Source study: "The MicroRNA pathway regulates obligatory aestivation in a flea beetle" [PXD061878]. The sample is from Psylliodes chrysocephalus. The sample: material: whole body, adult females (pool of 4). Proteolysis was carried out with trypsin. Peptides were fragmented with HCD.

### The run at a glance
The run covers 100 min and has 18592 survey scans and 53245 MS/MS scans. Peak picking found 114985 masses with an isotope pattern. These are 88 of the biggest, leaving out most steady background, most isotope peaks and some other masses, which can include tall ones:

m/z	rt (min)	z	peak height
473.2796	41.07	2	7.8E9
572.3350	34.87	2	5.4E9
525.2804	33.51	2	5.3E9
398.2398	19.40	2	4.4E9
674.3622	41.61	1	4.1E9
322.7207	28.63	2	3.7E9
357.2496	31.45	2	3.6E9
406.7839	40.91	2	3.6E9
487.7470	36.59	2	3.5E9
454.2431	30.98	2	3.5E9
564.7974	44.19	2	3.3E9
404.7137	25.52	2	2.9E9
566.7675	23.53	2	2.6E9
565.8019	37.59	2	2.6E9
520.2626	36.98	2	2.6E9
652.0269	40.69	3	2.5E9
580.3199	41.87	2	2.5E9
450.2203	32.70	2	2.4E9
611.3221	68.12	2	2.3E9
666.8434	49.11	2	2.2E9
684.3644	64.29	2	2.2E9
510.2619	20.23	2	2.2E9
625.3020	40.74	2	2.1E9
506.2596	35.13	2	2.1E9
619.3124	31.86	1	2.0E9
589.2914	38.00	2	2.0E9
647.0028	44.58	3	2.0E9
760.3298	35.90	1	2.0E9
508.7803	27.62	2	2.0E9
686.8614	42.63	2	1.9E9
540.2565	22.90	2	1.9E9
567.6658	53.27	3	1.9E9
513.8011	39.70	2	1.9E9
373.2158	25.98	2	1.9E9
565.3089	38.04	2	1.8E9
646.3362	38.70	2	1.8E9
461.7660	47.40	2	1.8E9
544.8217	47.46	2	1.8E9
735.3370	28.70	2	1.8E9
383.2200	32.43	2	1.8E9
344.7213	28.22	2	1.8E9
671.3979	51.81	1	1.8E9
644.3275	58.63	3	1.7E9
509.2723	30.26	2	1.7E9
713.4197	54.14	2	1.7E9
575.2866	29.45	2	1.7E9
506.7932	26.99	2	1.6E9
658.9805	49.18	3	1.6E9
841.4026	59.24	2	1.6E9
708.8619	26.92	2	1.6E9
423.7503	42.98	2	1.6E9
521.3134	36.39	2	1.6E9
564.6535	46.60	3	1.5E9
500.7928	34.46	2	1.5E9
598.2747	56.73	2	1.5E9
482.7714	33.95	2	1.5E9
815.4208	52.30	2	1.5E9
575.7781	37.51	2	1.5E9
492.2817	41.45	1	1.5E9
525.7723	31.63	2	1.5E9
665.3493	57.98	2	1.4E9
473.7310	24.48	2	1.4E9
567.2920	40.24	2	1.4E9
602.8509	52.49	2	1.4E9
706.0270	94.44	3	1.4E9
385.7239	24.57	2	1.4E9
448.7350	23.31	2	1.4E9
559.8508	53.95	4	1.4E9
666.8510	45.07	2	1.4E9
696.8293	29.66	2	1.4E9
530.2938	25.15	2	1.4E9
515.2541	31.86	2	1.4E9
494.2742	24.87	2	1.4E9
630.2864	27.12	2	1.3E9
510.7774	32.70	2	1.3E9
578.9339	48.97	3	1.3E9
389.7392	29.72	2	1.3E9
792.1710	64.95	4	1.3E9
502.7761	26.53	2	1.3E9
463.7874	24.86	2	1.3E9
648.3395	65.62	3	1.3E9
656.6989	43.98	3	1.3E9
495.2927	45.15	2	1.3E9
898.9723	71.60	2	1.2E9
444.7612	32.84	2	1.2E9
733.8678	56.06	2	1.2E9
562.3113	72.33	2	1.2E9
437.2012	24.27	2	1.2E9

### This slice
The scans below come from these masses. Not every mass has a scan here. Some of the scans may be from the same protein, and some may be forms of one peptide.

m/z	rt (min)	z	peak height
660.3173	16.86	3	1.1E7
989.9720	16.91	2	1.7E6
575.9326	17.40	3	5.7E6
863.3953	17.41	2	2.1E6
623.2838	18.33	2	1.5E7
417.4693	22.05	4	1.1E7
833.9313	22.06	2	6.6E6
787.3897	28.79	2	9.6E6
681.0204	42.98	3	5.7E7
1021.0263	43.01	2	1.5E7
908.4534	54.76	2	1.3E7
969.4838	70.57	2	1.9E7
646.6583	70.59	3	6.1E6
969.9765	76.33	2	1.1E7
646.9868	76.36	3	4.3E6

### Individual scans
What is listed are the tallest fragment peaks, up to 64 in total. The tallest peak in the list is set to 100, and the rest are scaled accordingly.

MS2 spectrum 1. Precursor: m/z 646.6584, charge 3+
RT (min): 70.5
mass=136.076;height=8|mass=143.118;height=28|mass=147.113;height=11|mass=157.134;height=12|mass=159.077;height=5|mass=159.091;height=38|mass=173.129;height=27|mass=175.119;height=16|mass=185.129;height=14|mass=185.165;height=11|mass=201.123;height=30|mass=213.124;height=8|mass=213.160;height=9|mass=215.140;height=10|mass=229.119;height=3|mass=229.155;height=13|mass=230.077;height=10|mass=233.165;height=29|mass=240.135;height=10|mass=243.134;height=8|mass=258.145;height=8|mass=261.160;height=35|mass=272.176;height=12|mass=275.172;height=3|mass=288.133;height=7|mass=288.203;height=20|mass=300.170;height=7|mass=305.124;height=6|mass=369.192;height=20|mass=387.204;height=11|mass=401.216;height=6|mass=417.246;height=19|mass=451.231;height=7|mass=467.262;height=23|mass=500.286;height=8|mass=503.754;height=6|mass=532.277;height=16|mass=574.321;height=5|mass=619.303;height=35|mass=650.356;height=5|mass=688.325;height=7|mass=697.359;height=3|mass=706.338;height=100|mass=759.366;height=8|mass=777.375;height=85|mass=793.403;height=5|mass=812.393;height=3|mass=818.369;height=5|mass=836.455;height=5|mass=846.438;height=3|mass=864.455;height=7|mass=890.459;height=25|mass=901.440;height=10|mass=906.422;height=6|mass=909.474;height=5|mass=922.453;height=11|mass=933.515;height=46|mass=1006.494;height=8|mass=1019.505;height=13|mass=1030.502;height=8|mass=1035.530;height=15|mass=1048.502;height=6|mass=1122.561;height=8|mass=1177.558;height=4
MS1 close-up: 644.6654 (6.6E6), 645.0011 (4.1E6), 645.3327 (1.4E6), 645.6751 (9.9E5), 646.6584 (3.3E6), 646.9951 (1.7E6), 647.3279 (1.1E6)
First choice: VTWLFNGTELASSDELR, 0.99
Source protein: non-specific serine/threonine protein kinase (PSYICH_LOCUS4557, A0A9P0CR31)
Peak annotations: internal LA-CO = 157.13; internal GT = 159.08; imm. W = 159.09; a2 = 173.13; y1 = 175.12; internal LA = 185.13; b2 = 201.12; internal EL-CO = 215.14; internal LF-CO = 233.17; internal EL = 243.13; internal LF = 261.16; internal WL-CO = 272.18; internal TW = 288.13; y2 = 288.20; internal WL = 300.17; b3-H2O = 369.19; b3 = 387.20; internal TWL = 401.22; y3 = 417.25; b4 = 500.29; y4 = 532.28; y5 = 619.30; y6-H2O = 688.33; y6 = 706.34; y7-H2O = 759.37; y7 = 777.38; y8 = 890.46; y9 = 1019.51; b9-H2O = 1030.50; b9 = 1048.50; y11 = 1177.56

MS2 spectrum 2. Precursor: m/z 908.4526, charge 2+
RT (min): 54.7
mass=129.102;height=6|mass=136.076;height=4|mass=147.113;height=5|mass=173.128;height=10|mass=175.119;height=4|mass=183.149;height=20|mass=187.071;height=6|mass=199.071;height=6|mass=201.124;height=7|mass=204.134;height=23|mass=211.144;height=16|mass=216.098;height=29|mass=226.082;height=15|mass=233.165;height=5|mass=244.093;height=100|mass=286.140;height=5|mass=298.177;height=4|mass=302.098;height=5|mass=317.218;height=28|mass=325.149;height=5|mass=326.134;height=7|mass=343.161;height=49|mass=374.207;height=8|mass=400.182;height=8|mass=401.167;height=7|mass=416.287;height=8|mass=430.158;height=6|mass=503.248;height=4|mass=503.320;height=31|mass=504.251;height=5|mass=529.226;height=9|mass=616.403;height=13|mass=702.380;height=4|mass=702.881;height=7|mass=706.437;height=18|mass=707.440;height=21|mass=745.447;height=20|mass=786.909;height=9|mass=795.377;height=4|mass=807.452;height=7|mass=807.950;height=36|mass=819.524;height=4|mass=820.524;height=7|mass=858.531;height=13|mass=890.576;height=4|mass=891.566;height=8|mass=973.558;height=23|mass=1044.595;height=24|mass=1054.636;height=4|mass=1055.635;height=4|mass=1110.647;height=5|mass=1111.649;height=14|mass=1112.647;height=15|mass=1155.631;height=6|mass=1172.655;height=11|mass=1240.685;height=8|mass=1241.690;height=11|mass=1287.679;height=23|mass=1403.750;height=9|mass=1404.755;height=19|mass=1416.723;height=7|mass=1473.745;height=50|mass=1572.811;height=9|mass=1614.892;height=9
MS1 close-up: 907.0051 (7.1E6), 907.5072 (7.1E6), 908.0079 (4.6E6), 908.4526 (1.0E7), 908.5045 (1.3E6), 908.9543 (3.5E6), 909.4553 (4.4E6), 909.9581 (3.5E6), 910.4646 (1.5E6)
First choice: NEVGEDQADIEISVLGK, 0.99
Source protein: non-specific serine/threonine protein kinase (PSYICH_LOCUS4557, A0A9P0CR31)
Peak annotations: y1-H2O = 129.10; y1 = 147.11; internal IS-CO = 173.13; internal GE = 187.07; internal IS = 201.12; y2 = 204.13; a2 = 216.10; b2-H2O = 226.08; b2 = 244.09; internal EVG = 286.14; internal GED = 302.10; y3 = 317.22; b3-H2O = 325.15; b3-NH3 = 326.13; b3 = 343.16; b4 = 400.18; internal VGED = 401.17; y4 = 416.29; internal GEDQ = 430.16; y5 = 503.32; b5 = 529.23; y6 = 616.40; y7 = 745.45; y15^2+ = 786.91; y8 = 858.53; y9 = 973.56; y10 = 1044.60; y11-NH3 = 1155.63; y11 = 1172.66; y12 = 1287.68; y13 = 1416.72; y14 = 1473.75; y15 = 1572.81

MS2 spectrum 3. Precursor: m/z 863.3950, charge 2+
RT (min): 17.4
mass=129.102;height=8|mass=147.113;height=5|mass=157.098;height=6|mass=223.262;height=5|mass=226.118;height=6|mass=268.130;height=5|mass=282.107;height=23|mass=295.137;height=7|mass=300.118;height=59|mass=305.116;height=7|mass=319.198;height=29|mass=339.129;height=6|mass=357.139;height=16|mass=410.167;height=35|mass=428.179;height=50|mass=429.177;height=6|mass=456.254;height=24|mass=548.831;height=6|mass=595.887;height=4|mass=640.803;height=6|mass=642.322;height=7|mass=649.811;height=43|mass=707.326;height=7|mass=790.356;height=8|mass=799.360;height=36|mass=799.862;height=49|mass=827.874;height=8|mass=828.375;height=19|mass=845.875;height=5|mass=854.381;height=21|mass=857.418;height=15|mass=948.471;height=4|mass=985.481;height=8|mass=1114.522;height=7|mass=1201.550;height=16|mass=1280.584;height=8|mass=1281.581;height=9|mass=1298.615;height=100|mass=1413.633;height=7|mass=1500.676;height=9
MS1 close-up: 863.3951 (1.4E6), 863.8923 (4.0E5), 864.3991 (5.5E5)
First choice: AGPSDPSEQTNWHTAK, 0.99
Source protein: non-specific serine/threonine protein kinase (PSYICH_LOCUS4557, A0A9P0CR31)
Peak annotations: y1-H2O = 129.10; y1 = 147.11; b3 = 226.12; internal PSD-H2O = 282.11; b4-H2O = 295.14; internal PSD = 300.12; y3 = 319.20; internal GPSD = 357.14; b5-H2O = 410.17; b5 = 428.18; y4 = 456.25; y11-H2O^2+ = 640.80; y11^2+ = 649.81; y12^2+ = 707.33; b15^2+ = 790.36; y14^2+ = 799.36; y14^2+ isotope = 799.86; y15^2+ = 827.87; prec-H2O^2+ = 854.38; y7 = 857.42; y8 = 985.48; y9 = 1114.52; y10 = 1201.55; y11-H2O = 1280.58; y11-NH3 = 1281.58; y11 = 1298.62; y12 = 1413.63; y13 = 1500.68

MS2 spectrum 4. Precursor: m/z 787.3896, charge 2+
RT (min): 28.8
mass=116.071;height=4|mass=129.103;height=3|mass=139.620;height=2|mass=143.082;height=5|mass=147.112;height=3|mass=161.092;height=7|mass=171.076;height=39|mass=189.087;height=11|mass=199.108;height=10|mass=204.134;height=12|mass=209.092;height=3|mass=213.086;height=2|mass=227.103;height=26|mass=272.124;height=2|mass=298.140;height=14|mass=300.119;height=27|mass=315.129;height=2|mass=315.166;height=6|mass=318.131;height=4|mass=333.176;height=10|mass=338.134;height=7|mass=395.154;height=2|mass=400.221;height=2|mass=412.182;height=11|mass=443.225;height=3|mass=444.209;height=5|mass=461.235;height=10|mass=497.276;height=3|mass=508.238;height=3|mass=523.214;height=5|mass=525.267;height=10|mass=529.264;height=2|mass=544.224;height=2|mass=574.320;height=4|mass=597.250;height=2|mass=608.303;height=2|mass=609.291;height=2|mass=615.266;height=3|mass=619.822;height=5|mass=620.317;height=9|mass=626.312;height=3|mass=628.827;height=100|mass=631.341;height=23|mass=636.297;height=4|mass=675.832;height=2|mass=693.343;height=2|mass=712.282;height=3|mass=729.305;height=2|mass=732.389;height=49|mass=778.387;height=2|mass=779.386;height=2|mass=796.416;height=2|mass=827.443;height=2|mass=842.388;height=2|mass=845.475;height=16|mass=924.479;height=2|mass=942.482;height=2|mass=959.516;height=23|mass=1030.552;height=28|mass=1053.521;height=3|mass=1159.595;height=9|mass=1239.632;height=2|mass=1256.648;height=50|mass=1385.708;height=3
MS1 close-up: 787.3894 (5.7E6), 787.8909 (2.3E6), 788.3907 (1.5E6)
First choice: STEPEANITGLQEGK, 0.99
Source protein: non-specific serine/threonine protein kinase (PSYICH_LOCUS4557, A0A9P0CR31)
Peak annotations: y1-H2O = 129.10; y1 = 147.11; a2 = 161.09; b2-H2O = 171.08; b2 = 189.09; internal EP-CO = 199.11; y2 = 204.13; internal EP-H2O = 209.09; internal EP = 227.10; internal PEA = 298.14; b3-H2O = 300.12; internal EAN = 315.13; y3-H2O = 315.17; b3 = 318.13; y3 = 333.18; internal ANIT = 400.22; internal PEAN = 412.18; y4-H2O = 443.23; y4-NH3 = 444.21; y4 = 461.24; internal PEANI = 525.27; b5 = 544.22; y5 = 574.32; b6-H2O = 597.25; b6 = 615.27; y12-H2O^2+ = 619.82; y12-NH3^2+ = 620.32; internal PEANIT = 626.31; y12^2+ = 628.83; y6 = 631.34; y13^2+ = 693.34; b7-NH3 = 712.28; b7 = 729.31; y7 = 732.39; prec-H2O^2+ = 778.39; b8 = 842.39; y8 = 845.48; y9-NH3 = 942.48; y9 = 959.52; y10 = 1030.55; y11 = 1159.60; y12 = 1256.65

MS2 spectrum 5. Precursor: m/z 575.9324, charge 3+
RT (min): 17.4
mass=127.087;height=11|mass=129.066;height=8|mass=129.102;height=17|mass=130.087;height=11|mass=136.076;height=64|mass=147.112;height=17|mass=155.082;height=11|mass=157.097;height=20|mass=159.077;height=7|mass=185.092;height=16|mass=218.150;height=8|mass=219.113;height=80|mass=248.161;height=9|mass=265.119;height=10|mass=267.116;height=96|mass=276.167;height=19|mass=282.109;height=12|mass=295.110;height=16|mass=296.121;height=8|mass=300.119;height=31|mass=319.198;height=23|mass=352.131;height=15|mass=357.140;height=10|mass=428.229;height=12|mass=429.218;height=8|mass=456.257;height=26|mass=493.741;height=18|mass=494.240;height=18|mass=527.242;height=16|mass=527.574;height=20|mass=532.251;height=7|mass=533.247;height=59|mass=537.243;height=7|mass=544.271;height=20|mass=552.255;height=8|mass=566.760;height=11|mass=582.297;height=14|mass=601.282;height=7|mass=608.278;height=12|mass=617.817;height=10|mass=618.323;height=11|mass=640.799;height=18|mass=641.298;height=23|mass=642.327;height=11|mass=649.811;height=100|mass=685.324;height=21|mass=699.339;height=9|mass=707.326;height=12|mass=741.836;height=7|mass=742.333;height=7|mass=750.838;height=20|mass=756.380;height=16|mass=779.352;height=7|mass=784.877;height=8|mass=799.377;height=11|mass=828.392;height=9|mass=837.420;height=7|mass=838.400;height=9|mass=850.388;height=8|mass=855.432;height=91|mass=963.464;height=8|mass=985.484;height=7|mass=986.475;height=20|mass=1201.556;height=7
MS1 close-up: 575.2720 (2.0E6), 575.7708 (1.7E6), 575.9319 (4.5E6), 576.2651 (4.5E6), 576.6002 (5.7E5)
The same neutral mass as scan 3, at another charge and at about the same time. Recurring here: that scan's y1, y3, y4, y8, y10, y11^2+ and y12^2+.
First choice: AGPSDPSEQTNWHTAK, 0.99
Source protein: non-specific serine/threonine protein kinase (PSYICH_LOCUS4557, A0A9P0CR31)
Peak annotations: b2 = 129.07; y1-H2O = 129.10; y1-NH3 = 130.09; y1 = 147.11; y2 = 218.15; internal PSD-H2O = 282.11; internal PSD = 300.12; y3 = 319.20; internal GPSD = 357.14; y7^2+ = 429.22; y4 = 456.26; y14^3+ = 533.25; y15^3+ = 552.26; y10^2+ = 601.28; y11-H2O^2+ = 640.80; y11-NH3^2+ = 641.30; y11^2+ = 649.81; y12^2+ = 707.33; y13-H2O^2+ = 741.84; y13-NH3^2+ = 742.33; y13^2+ = 750.84; y6 = 756.38; y8 = 985.48; y10 = 1201.56

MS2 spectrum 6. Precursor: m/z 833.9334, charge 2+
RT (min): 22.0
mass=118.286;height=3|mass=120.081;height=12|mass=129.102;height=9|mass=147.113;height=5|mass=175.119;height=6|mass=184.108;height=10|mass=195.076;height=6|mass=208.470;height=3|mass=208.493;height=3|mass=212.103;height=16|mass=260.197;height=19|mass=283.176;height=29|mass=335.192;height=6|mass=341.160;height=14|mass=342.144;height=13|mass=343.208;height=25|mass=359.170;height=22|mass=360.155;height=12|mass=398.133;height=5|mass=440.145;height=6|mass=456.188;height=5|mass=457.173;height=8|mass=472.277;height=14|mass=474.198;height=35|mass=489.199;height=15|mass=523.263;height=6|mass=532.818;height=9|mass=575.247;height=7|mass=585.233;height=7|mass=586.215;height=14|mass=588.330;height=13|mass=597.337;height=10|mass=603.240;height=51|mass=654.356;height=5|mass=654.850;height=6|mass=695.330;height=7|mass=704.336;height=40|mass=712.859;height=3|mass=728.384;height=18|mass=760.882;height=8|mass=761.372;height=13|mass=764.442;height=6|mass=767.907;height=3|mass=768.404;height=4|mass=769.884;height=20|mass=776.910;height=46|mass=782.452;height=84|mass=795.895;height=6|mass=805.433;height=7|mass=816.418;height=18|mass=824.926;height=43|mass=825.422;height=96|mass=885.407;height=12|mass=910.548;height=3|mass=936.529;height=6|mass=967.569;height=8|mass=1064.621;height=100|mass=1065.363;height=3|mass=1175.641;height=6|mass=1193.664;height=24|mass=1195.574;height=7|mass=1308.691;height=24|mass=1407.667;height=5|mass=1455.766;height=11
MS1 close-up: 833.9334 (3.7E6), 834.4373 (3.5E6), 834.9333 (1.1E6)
First choice: NPFDEPGKPGRPDLK, 0.99
Source protein: non-specific serine/threonine protein kinase (PSYICH_LOCUS4557, A0A9P0CR31)
Peak annotations: imm. F = 120.08; y1-H2O = 129.10; y1 = 147.11; a2 = 184.11; b2-NH3 = 195.08; b2 = 212.10; y2 = 260.20; internal PGK = 283.18; b3-H2O = 341.16; b3-NH3 = 342.14; b3 = 359.17; internal PFD = 360.16; b4-H2O = 456.19; b4-NH3 = 457.17; y4 = 472.28; b4 = 474.20; internal PFDE = 489.20; internal PGRPD = 523.26; y10^2+ = 532.82; a5 = 575.25; b5-H2O = 585.23; b5-NH3 = 586.22; y11-H2O^2+ = 588.33; y11^2+ = 597.34; b5 = 603.24; y12^2+ = 654.85; b13-H2O^2+ = 695.33; b13^2+ = 704.34; y13^2+ = 728.38; b14^2+ = 760.88; y7-H2O = 764.44; y14-H2O^2+ = 767.91; y14-NH3^2+ = 768.40; y14^2+ = 776.91; y7 = 782.45; prec-H2O^2+ = 824.93; prec-NH3^2+ = 825.42; b8 = 885.41; y8 = 910.55; y9 = 967.57; y10 = 1064.62; y11 = 1193.66; y12 = 1308.69; b13 = 1407.67; y13 = 1455.77

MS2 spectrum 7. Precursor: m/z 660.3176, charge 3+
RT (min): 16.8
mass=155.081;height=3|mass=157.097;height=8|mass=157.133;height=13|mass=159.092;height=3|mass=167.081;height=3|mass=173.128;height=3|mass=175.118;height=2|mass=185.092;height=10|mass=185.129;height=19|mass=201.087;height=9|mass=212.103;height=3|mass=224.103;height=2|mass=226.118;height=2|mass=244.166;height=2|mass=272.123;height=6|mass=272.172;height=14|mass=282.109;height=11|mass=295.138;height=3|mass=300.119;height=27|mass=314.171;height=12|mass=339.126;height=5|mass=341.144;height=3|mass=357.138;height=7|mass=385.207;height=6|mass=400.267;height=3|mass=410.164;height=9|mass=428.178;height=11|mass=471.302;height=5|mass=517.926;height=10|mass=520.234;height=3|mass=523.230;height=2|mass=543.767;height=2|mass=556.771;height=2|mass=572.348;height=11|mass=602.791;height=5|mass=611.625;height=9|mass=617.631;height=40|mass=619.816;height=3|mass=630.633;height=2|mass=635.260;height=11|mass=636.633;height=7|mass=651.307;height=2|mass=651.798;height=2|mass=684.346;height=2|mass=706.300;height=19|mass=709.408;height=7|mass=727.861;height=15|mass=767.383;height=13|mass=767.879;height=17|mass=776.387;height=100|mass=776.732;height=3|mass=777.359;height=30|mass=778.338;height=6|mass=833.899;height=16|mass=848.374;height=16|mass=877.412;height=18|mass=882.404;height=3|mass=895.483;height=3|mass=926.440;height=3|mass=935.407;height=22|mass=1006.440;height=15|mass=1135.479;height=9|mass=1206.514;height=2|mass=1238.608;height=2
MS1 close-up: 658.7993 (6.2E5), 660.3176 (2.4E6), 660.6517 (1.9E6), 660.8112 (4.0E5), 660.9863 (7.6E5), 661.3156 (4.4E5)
Relative to scan 3, the neutral mass is about 253.16 Da heavier. Recurring here: scan 3's b3 and b5. Moved by the same mass, divided by the ion's charge: scan 3's y1 to 400.27 (y3 here), y3 to 572.35 (y5 here), y4 to 709.41 (y6 here), y11^2+ to 776.39 (y13^2+ here), y12^2+ to 833.90 (y14^2+ here).
First choice: AGPSDPSEQTNWHTAKPR, 0.99
Source protein: non-specific serine/threonine protein kinase (PSYICH_LOCUS4557, A0A9P0CR31)
Peak annotations: internal GP = 155.08; internal PS-CO = 157.10; imm. W = 159.09; internal PS-H2O = 167.08; y1 = 175.12; internal PS = 185.09; b3 = 226.12; y2 = 272.17; internal PSD-H2O = 282.11; b4-H2O = 295.14; internal PSD = 300.12; internal GPSD = 357.14; y3 = 400.27; b5-H2O = 410.16; b5 = 428.18; y4 = 471.30; y5 = 572.35; y16^3+ = 617.63; y10^2+ = 619.82; y17^3+ = 636.63; y11^2+ = 684.35; y6 = 709.41; y12^2+ = 727.86; y13-H2O^2+ = 767.38; y13-NH3^2+ = 767.88; y13^2+ = 776.39; y14^2+ = 833.90; y15^2+ = 877.41; y7 = 895.48
Probable co-eluting peptide: LAEASAAADESER, 2+, precursor 660.31. Ions: b2 = 185.13; b3 = 314.17; b4 = 385.21; y4 = 520.23; y5 = 635.26; y6 = 706.30; y8 = 848.37; y9 = 935.41; y10 = 1006.44; y11 = 1135.48; y12 = 1206.51

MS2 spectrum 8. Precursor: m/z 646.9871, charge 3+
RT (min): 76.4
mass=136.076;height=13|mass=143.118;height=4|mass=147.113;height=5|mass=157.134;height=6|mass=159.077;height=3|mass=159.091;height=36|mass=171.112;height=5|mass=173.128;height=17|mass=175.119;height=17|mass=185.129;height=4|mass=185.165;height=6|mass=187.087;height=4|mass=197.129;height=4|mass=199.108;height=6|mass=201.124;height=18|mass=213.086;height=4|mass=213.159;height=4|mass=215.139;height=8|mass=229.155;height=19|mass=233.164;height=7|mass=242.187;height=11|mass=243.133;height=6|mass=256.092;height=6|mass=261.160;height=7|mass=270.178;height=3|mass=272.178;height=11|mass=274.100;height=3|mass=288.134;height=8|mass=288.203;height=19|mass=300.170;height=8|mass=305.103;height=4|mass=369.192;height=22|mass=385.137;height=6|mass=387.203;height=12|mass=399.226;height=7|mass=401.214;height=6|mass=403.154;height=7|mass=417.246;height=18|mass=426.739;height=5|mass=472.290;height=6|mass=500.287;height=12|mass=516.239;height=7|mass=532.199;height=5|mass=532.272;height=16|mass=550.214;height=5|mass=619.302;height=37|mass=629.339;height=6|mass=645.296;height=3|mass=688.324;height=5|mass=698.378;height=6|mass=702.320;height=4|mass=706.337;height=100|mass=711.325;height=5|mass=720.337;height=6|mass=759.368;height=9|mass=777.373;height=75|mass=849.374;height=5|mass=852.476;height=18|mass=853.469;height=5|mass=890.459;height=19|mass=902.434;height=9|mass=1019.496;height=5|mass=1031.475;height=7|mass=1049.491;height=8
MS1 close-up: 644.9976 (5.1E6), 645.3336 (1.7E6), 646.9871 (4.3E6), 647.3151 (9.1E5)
Against scan 1, the neutral mass is about 0.99 Da heavier. Recurring here: scan 1's y2, y3, y4, y5, y6, y7, y8 and y9. Moved by the same mass: that scan's b9 to 1049.49.
First choice: VTWLFN[+0.9840]GTELASSDELR, 0.95
Source protein: non-specific serine/threonine protein kinase (PSYICH_LOCUS4557, A0A9P0CR31)
Peak annotations: internal LA-CO = 157.13; internal GT = 159.08; imm. W = 159.09; a2 = 173.13; y1 = 175.12; internal LA = 185.13; b2 = 201.12; internal EL-CO = 215.14; internal LF-CO = 233.16; internal EL = 243.13; internal LF = 261.16; internal WL-CO = 272.18; internal TW = 288.13; y2 = 288.20; internal WL = 300.17; b3-H2O = 369.19; b3 = 387.20; y3 = 417.25; a4 = 472.29; b4 = 500.29; y4 = 532.27; y5 = 619.30; b5-H2O = 629.34; y6-H2O = 688.32; y6 = 706.34; y13-H2O^2+ = 711.33; y13^2+ = 720.34; y7-H2O = 759.37; y7 = 777.37; y8 = 890.46; b8-H2O = 902.43; y9 = 1019.50; b9-H2O = 1031.48; b9 = 1049.49

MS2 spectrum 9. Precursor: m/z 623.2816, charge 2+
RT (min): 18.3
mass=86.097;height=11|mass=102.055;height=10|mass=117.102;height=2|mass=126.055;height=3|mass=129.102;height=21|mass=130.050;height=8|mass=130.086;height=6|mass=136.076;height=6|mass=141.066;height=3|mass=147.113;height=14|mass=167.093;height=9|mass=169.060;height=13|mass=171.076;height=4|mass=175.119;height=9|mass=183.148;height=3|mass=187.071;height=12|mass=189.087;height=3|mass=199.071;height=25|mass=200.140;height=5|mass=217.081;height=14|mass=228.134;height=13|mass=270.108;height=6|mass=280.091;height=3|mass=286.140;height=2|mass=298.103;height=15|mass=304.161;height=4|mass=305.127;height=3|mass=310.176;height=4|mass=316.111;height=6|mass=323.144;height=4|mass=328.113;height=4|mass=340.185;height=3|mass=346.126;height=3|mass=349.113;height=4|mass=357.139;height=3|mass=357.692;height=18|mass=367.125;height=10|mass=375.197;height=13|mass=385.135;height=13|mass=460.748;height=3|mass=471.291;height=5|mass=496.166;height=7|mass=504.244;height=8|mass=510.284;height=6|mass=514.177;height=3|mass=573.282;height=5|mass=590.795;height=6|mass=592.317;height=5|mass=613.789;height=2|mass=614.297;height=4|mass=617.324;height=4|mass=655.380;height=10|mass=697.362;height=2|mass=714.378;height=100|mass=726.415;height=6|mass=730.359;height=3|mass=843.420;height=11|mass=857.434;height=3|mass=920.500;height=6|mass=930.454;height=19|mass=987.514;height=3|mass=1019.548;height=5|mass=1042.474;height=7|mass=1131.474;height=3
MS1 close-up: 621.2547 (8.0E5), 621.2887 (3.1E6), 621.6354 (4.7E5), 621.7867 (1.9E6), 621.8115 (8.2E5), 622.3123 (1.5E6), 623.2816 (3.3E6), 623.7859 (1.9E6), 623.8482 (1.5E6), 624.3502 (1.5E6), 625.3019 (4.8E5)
First choice: EGESEPLEAER, 0.99
Source protein: non-specific serine/threonine protein kinase (PSYICH_LOCUS4557, A0A9P0CR31)
Peak annotations: imm. L/I = 86.10; a1 = 102.06; b2-H2O = 169.06; y1 = 175.12; b2 = 187.07; internal ES-CO = 189.09; internal ES-H2O = 199.07; internal ES = 217.08; b3-H2O = 298.10; y2 = 304.16; b3 = 316.11; internal ESE-H2O = 328.11; internal EPL = 340.19; internal ESE = 346.13; y6^2+ = 357.69; y3 = 375.20; b4-H2O = 385.14; y4 = 504.24; b5-H2O = 514.18; y5 = 617.32; y6 = 714.38; y7 = 843.42; y8 = 930.45; y9-NH3 = 1042.47
Probable co-eluting peptide: VQVGHAPSPNLK, 2+, precursor 623.85. Ions: y1 = 147.11; b2 = 228.13; y4 = 471.29; b6 = 592.32; y6 = 655.38; y7 = 726.42; y9 = 920.50

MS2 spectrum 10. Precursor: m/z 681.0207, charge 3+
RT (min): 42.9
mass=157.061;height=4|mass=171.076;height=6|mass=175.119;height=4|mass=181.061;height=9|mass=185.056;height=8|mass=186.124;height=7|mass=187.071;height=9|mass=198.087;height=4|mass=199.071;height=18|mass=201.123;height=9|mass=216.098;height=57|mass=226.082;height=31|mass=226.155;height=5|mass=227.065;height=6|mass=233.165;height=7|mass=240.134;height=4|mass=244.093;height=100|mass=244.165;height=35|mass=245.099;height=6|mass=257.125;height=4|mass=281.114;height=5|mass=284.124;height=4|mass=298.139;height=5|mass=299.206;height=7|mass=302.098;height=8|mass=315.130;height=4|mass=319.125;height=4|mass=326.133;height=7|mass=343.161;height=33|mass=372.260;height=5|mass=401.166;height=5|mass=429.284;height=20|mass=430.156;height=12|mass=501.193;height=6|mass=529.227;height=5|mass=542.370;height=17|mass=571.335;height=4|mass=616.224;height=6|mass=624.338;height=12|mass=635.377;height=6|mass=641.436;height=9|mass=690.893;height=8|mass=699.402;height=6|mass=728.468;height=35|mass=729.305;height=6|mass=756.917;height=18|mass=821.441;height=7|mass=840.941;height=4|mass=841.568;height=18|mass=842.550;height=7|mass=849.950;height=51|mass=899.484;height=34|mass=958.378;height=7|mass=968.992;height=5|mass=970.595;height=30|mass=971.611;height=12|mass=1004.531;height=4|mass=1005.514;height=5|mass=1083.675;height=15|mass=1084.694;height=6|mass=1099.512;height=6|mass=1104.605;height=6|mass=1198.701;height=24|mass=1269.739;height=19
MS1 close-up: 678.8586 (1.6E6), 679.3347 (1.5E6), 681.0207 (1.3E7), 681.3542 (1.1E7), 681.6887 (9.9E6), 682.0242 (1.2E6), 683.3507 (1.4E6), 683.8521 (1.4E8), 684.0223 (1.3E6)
Relative to scan 2, this peptide measures about 225.15 Da heavier. Recurring here: that scan's b2, b3 and b5. Shifted by that mass: that scan's y1 to 372.26 (y3 here), y2 to 429.28 (y4 here), y3 to 542.37 (y5 here), y4 to 641.44 (y6 here), y5 to 728.47 (y7 here).
First choice: NEVGEDQADIEISVLGKPK, 0.99
Source protein: non-specific serine/threonine protein kinase (PSYICH_LOCUS4557, A0A9P0CR31)
Peak annotations: internal GK = 186.12; internal GE = 187.07; internal IS = 201.12; a2 = 216.10; b2-H2O = 226.08; y2-H2O = 226.16; b2-NH3 = 227.07; b2 = 244.09; y2 = 244.17; internal LGK = 299.21; internal GED = 302.10; internal DQA = 315.13; b3-NH3 = 326.13; b3 = 343.16; y3 = 372.26; internal VGED = 401.17; y4 = 429.28; internal GEDQ = 430.16; b5 = 529.23; y5 = 542.37; y12^2+ = 635.38; y6 = 641.44; y13-NH3^2+ = 690.89; y13^2+ = 699.40; y7 = 728.47; y14^2+ = 756.92; y15^2+ = 821.44; y16-H2O^2+ = 840.94; y16^2+ = 849.95; y17^2+ = 899.48; b9 = 958.38; y9 = 970.60; y10 = 1083.68; y11 = 1198.70; y12 = 1269.74

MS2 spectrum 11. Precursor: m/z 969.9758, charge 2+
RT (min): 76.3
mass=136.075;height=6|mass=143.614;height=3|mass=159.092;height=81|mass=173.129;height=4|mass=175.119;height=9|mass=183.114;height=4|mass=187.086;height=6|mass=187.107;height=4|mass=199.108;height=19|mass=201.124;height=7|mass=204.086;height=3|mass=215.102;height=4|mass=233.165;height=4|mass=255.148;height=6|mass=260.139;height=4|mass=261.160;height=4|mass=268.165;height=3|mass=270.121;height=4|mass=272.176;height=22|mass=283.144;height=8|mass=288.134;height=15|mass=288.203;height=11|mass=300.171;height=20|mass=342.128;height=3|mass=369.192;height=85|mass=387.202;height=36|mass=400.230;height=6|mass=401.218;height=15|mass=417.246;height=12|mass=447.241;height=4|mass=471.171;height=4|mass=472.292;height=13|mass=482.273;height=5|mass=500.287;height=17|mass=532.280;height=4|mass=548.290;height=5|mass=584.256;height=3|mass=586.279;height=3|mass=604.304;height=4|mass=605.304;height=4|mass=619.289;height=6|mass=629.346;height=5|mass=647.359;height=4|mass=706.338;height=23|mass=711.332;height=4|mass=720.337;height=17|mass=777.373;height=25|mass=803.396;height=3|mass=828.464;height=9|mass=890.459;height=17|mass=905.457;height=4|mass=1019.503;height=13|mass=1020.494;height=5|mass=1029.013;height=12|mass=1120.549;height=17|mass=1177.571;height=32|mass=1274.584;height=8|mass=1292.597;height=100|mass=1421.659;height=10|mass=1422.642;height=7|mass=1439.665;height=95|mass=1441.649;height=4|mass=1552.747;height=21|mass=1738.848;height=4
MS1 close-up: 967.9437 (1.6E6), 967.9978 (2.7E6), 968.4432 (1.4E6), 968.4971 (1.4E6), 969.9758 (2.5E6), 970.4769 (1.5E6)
The same neutral mass as scan 8, at another charge and at about the same time. Shared peaks include that scan's y1, y2, y3, y6, y7, y8, y9 and y13^2+.
First choice: VTWLFN[+0.9840]GTELASSDELR, 0.99
Source protein: non-specific serine/threonine protein kinase (PSYICH_LOCUS4557, A0A9P0CR31)
Peak annotations: imm. W = 159.09; a2 = 173.13; y1 = 175.12; b2-H2O = 183.11; b2 = 201.12; internal LF-CO = 233.17; internal TW-CO = 260.14; internal LF = 261.16; internal WL-CO = 272.18; internal TW = 288.13; y2 = 288.20; internal WL = 300.17; b3-H2O = 369.19; b3 = 387.20; internal TWL = 401.22; y3 = 417.25; internal WLF = 447.24; a4 = 472.29; b4-H2O = 482.27; b4 = 500.29; internal TWLF = 548.29; b5-H2O = 629.35; b5 = 647.36; y6 = 706.34; y13-H2O^2+ = 711.33; y13^2+ = 720.34; y7 = 777.37; y8 = 890.46; y9 = 1019.50; y10 = 1120.55; y11 = 1177.57; y12-H2O = 1274.58; y12 = 1292.60; y13-H2O = 1421.66; y13-NH3 = 1422.64; y13 = 1439.67; y14 = 1552.75

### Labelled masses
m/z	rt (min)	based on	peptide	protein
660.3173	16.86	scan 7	AGPSDPSEQTNWHTAKPR	non-specific serine/threonine protein kinase (A0A9P0CR31)
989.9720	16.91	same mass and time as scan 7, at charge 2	AGPSDPSEQTNWHTAKPR	non-specific serine/threonine protein kinase (A0A9P0CR31)
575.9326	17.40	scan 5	AGPSDPSEQTNWHTAK	non-specific serine/threonine protein kinase (A0A9P0CR31)
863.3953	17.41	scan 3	AGPSDPSEQTNWHTAK	non-specific serine/threonine protein kinase (A0A9P0CR31)
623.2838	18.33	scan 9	EGESEPLEAER	non-specific serine/threonine protein kinase (A0A9P0CR31)
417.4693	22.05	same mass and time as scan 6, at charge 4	NPFDEPGKPGRPDLK	non-specific serine/threonine protein kinase (A0A9P0CR31)
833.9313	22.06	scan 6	NPFDEPGKPGRPDLK	non-specific serine/threonine protein kinase (A0A9P0CR31)
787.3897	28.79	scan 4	STEPEANITGLQEGK	non-specific serine/threonine protein kinase (A0A9P0CR31)
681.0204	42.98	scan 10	NEVGEDQADIEISVLGKPK	non-specific serine/threonine protein kinase (A0A9P0CR31)
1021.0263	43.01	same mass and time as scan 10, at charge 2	NEVGEDQADIEISVLGKPK	non-specific serine/threonine protein kinase (A0A9P0CR31)
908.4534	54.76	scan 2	NEVGEDQADIEISVLGK	non-specific serine/threonine protein kinase (A0A9P0CR31)
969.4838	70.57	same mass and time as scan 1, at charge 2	VTWLFNGTELASSDELR	non-specific serine/threonine protein kinase (A0A9P0CR31)
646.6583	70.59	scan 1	VTWLFNGTELASSDELR	non-specific serine/threonine protein kinase (A0A9P0CR31)
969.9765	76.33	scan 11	VTWLFN[+0.9840]GTELASSDELR	non-specific serine/threonine protein kinase (A0A9P0CR31)
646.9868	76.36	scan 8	VTWLFN[+0.9840]GTELASSDELR	non-specific serine/threonine protein kinase (A0A9P0CR31)

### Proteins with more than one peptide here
- Scans 1, 2, 3, 4, 5, 6, 7, 8, 9, 10 and 11: 8 peptides of non-specific serine/threonine protein kinase (PSYICH_LOCUS4557, A0A9P0CR31). These scans cover residues 3439-3456, 3492-3508, 3537-3555, 3607-3621, 3633-3643 and 3649-3663 of its 8904 residues.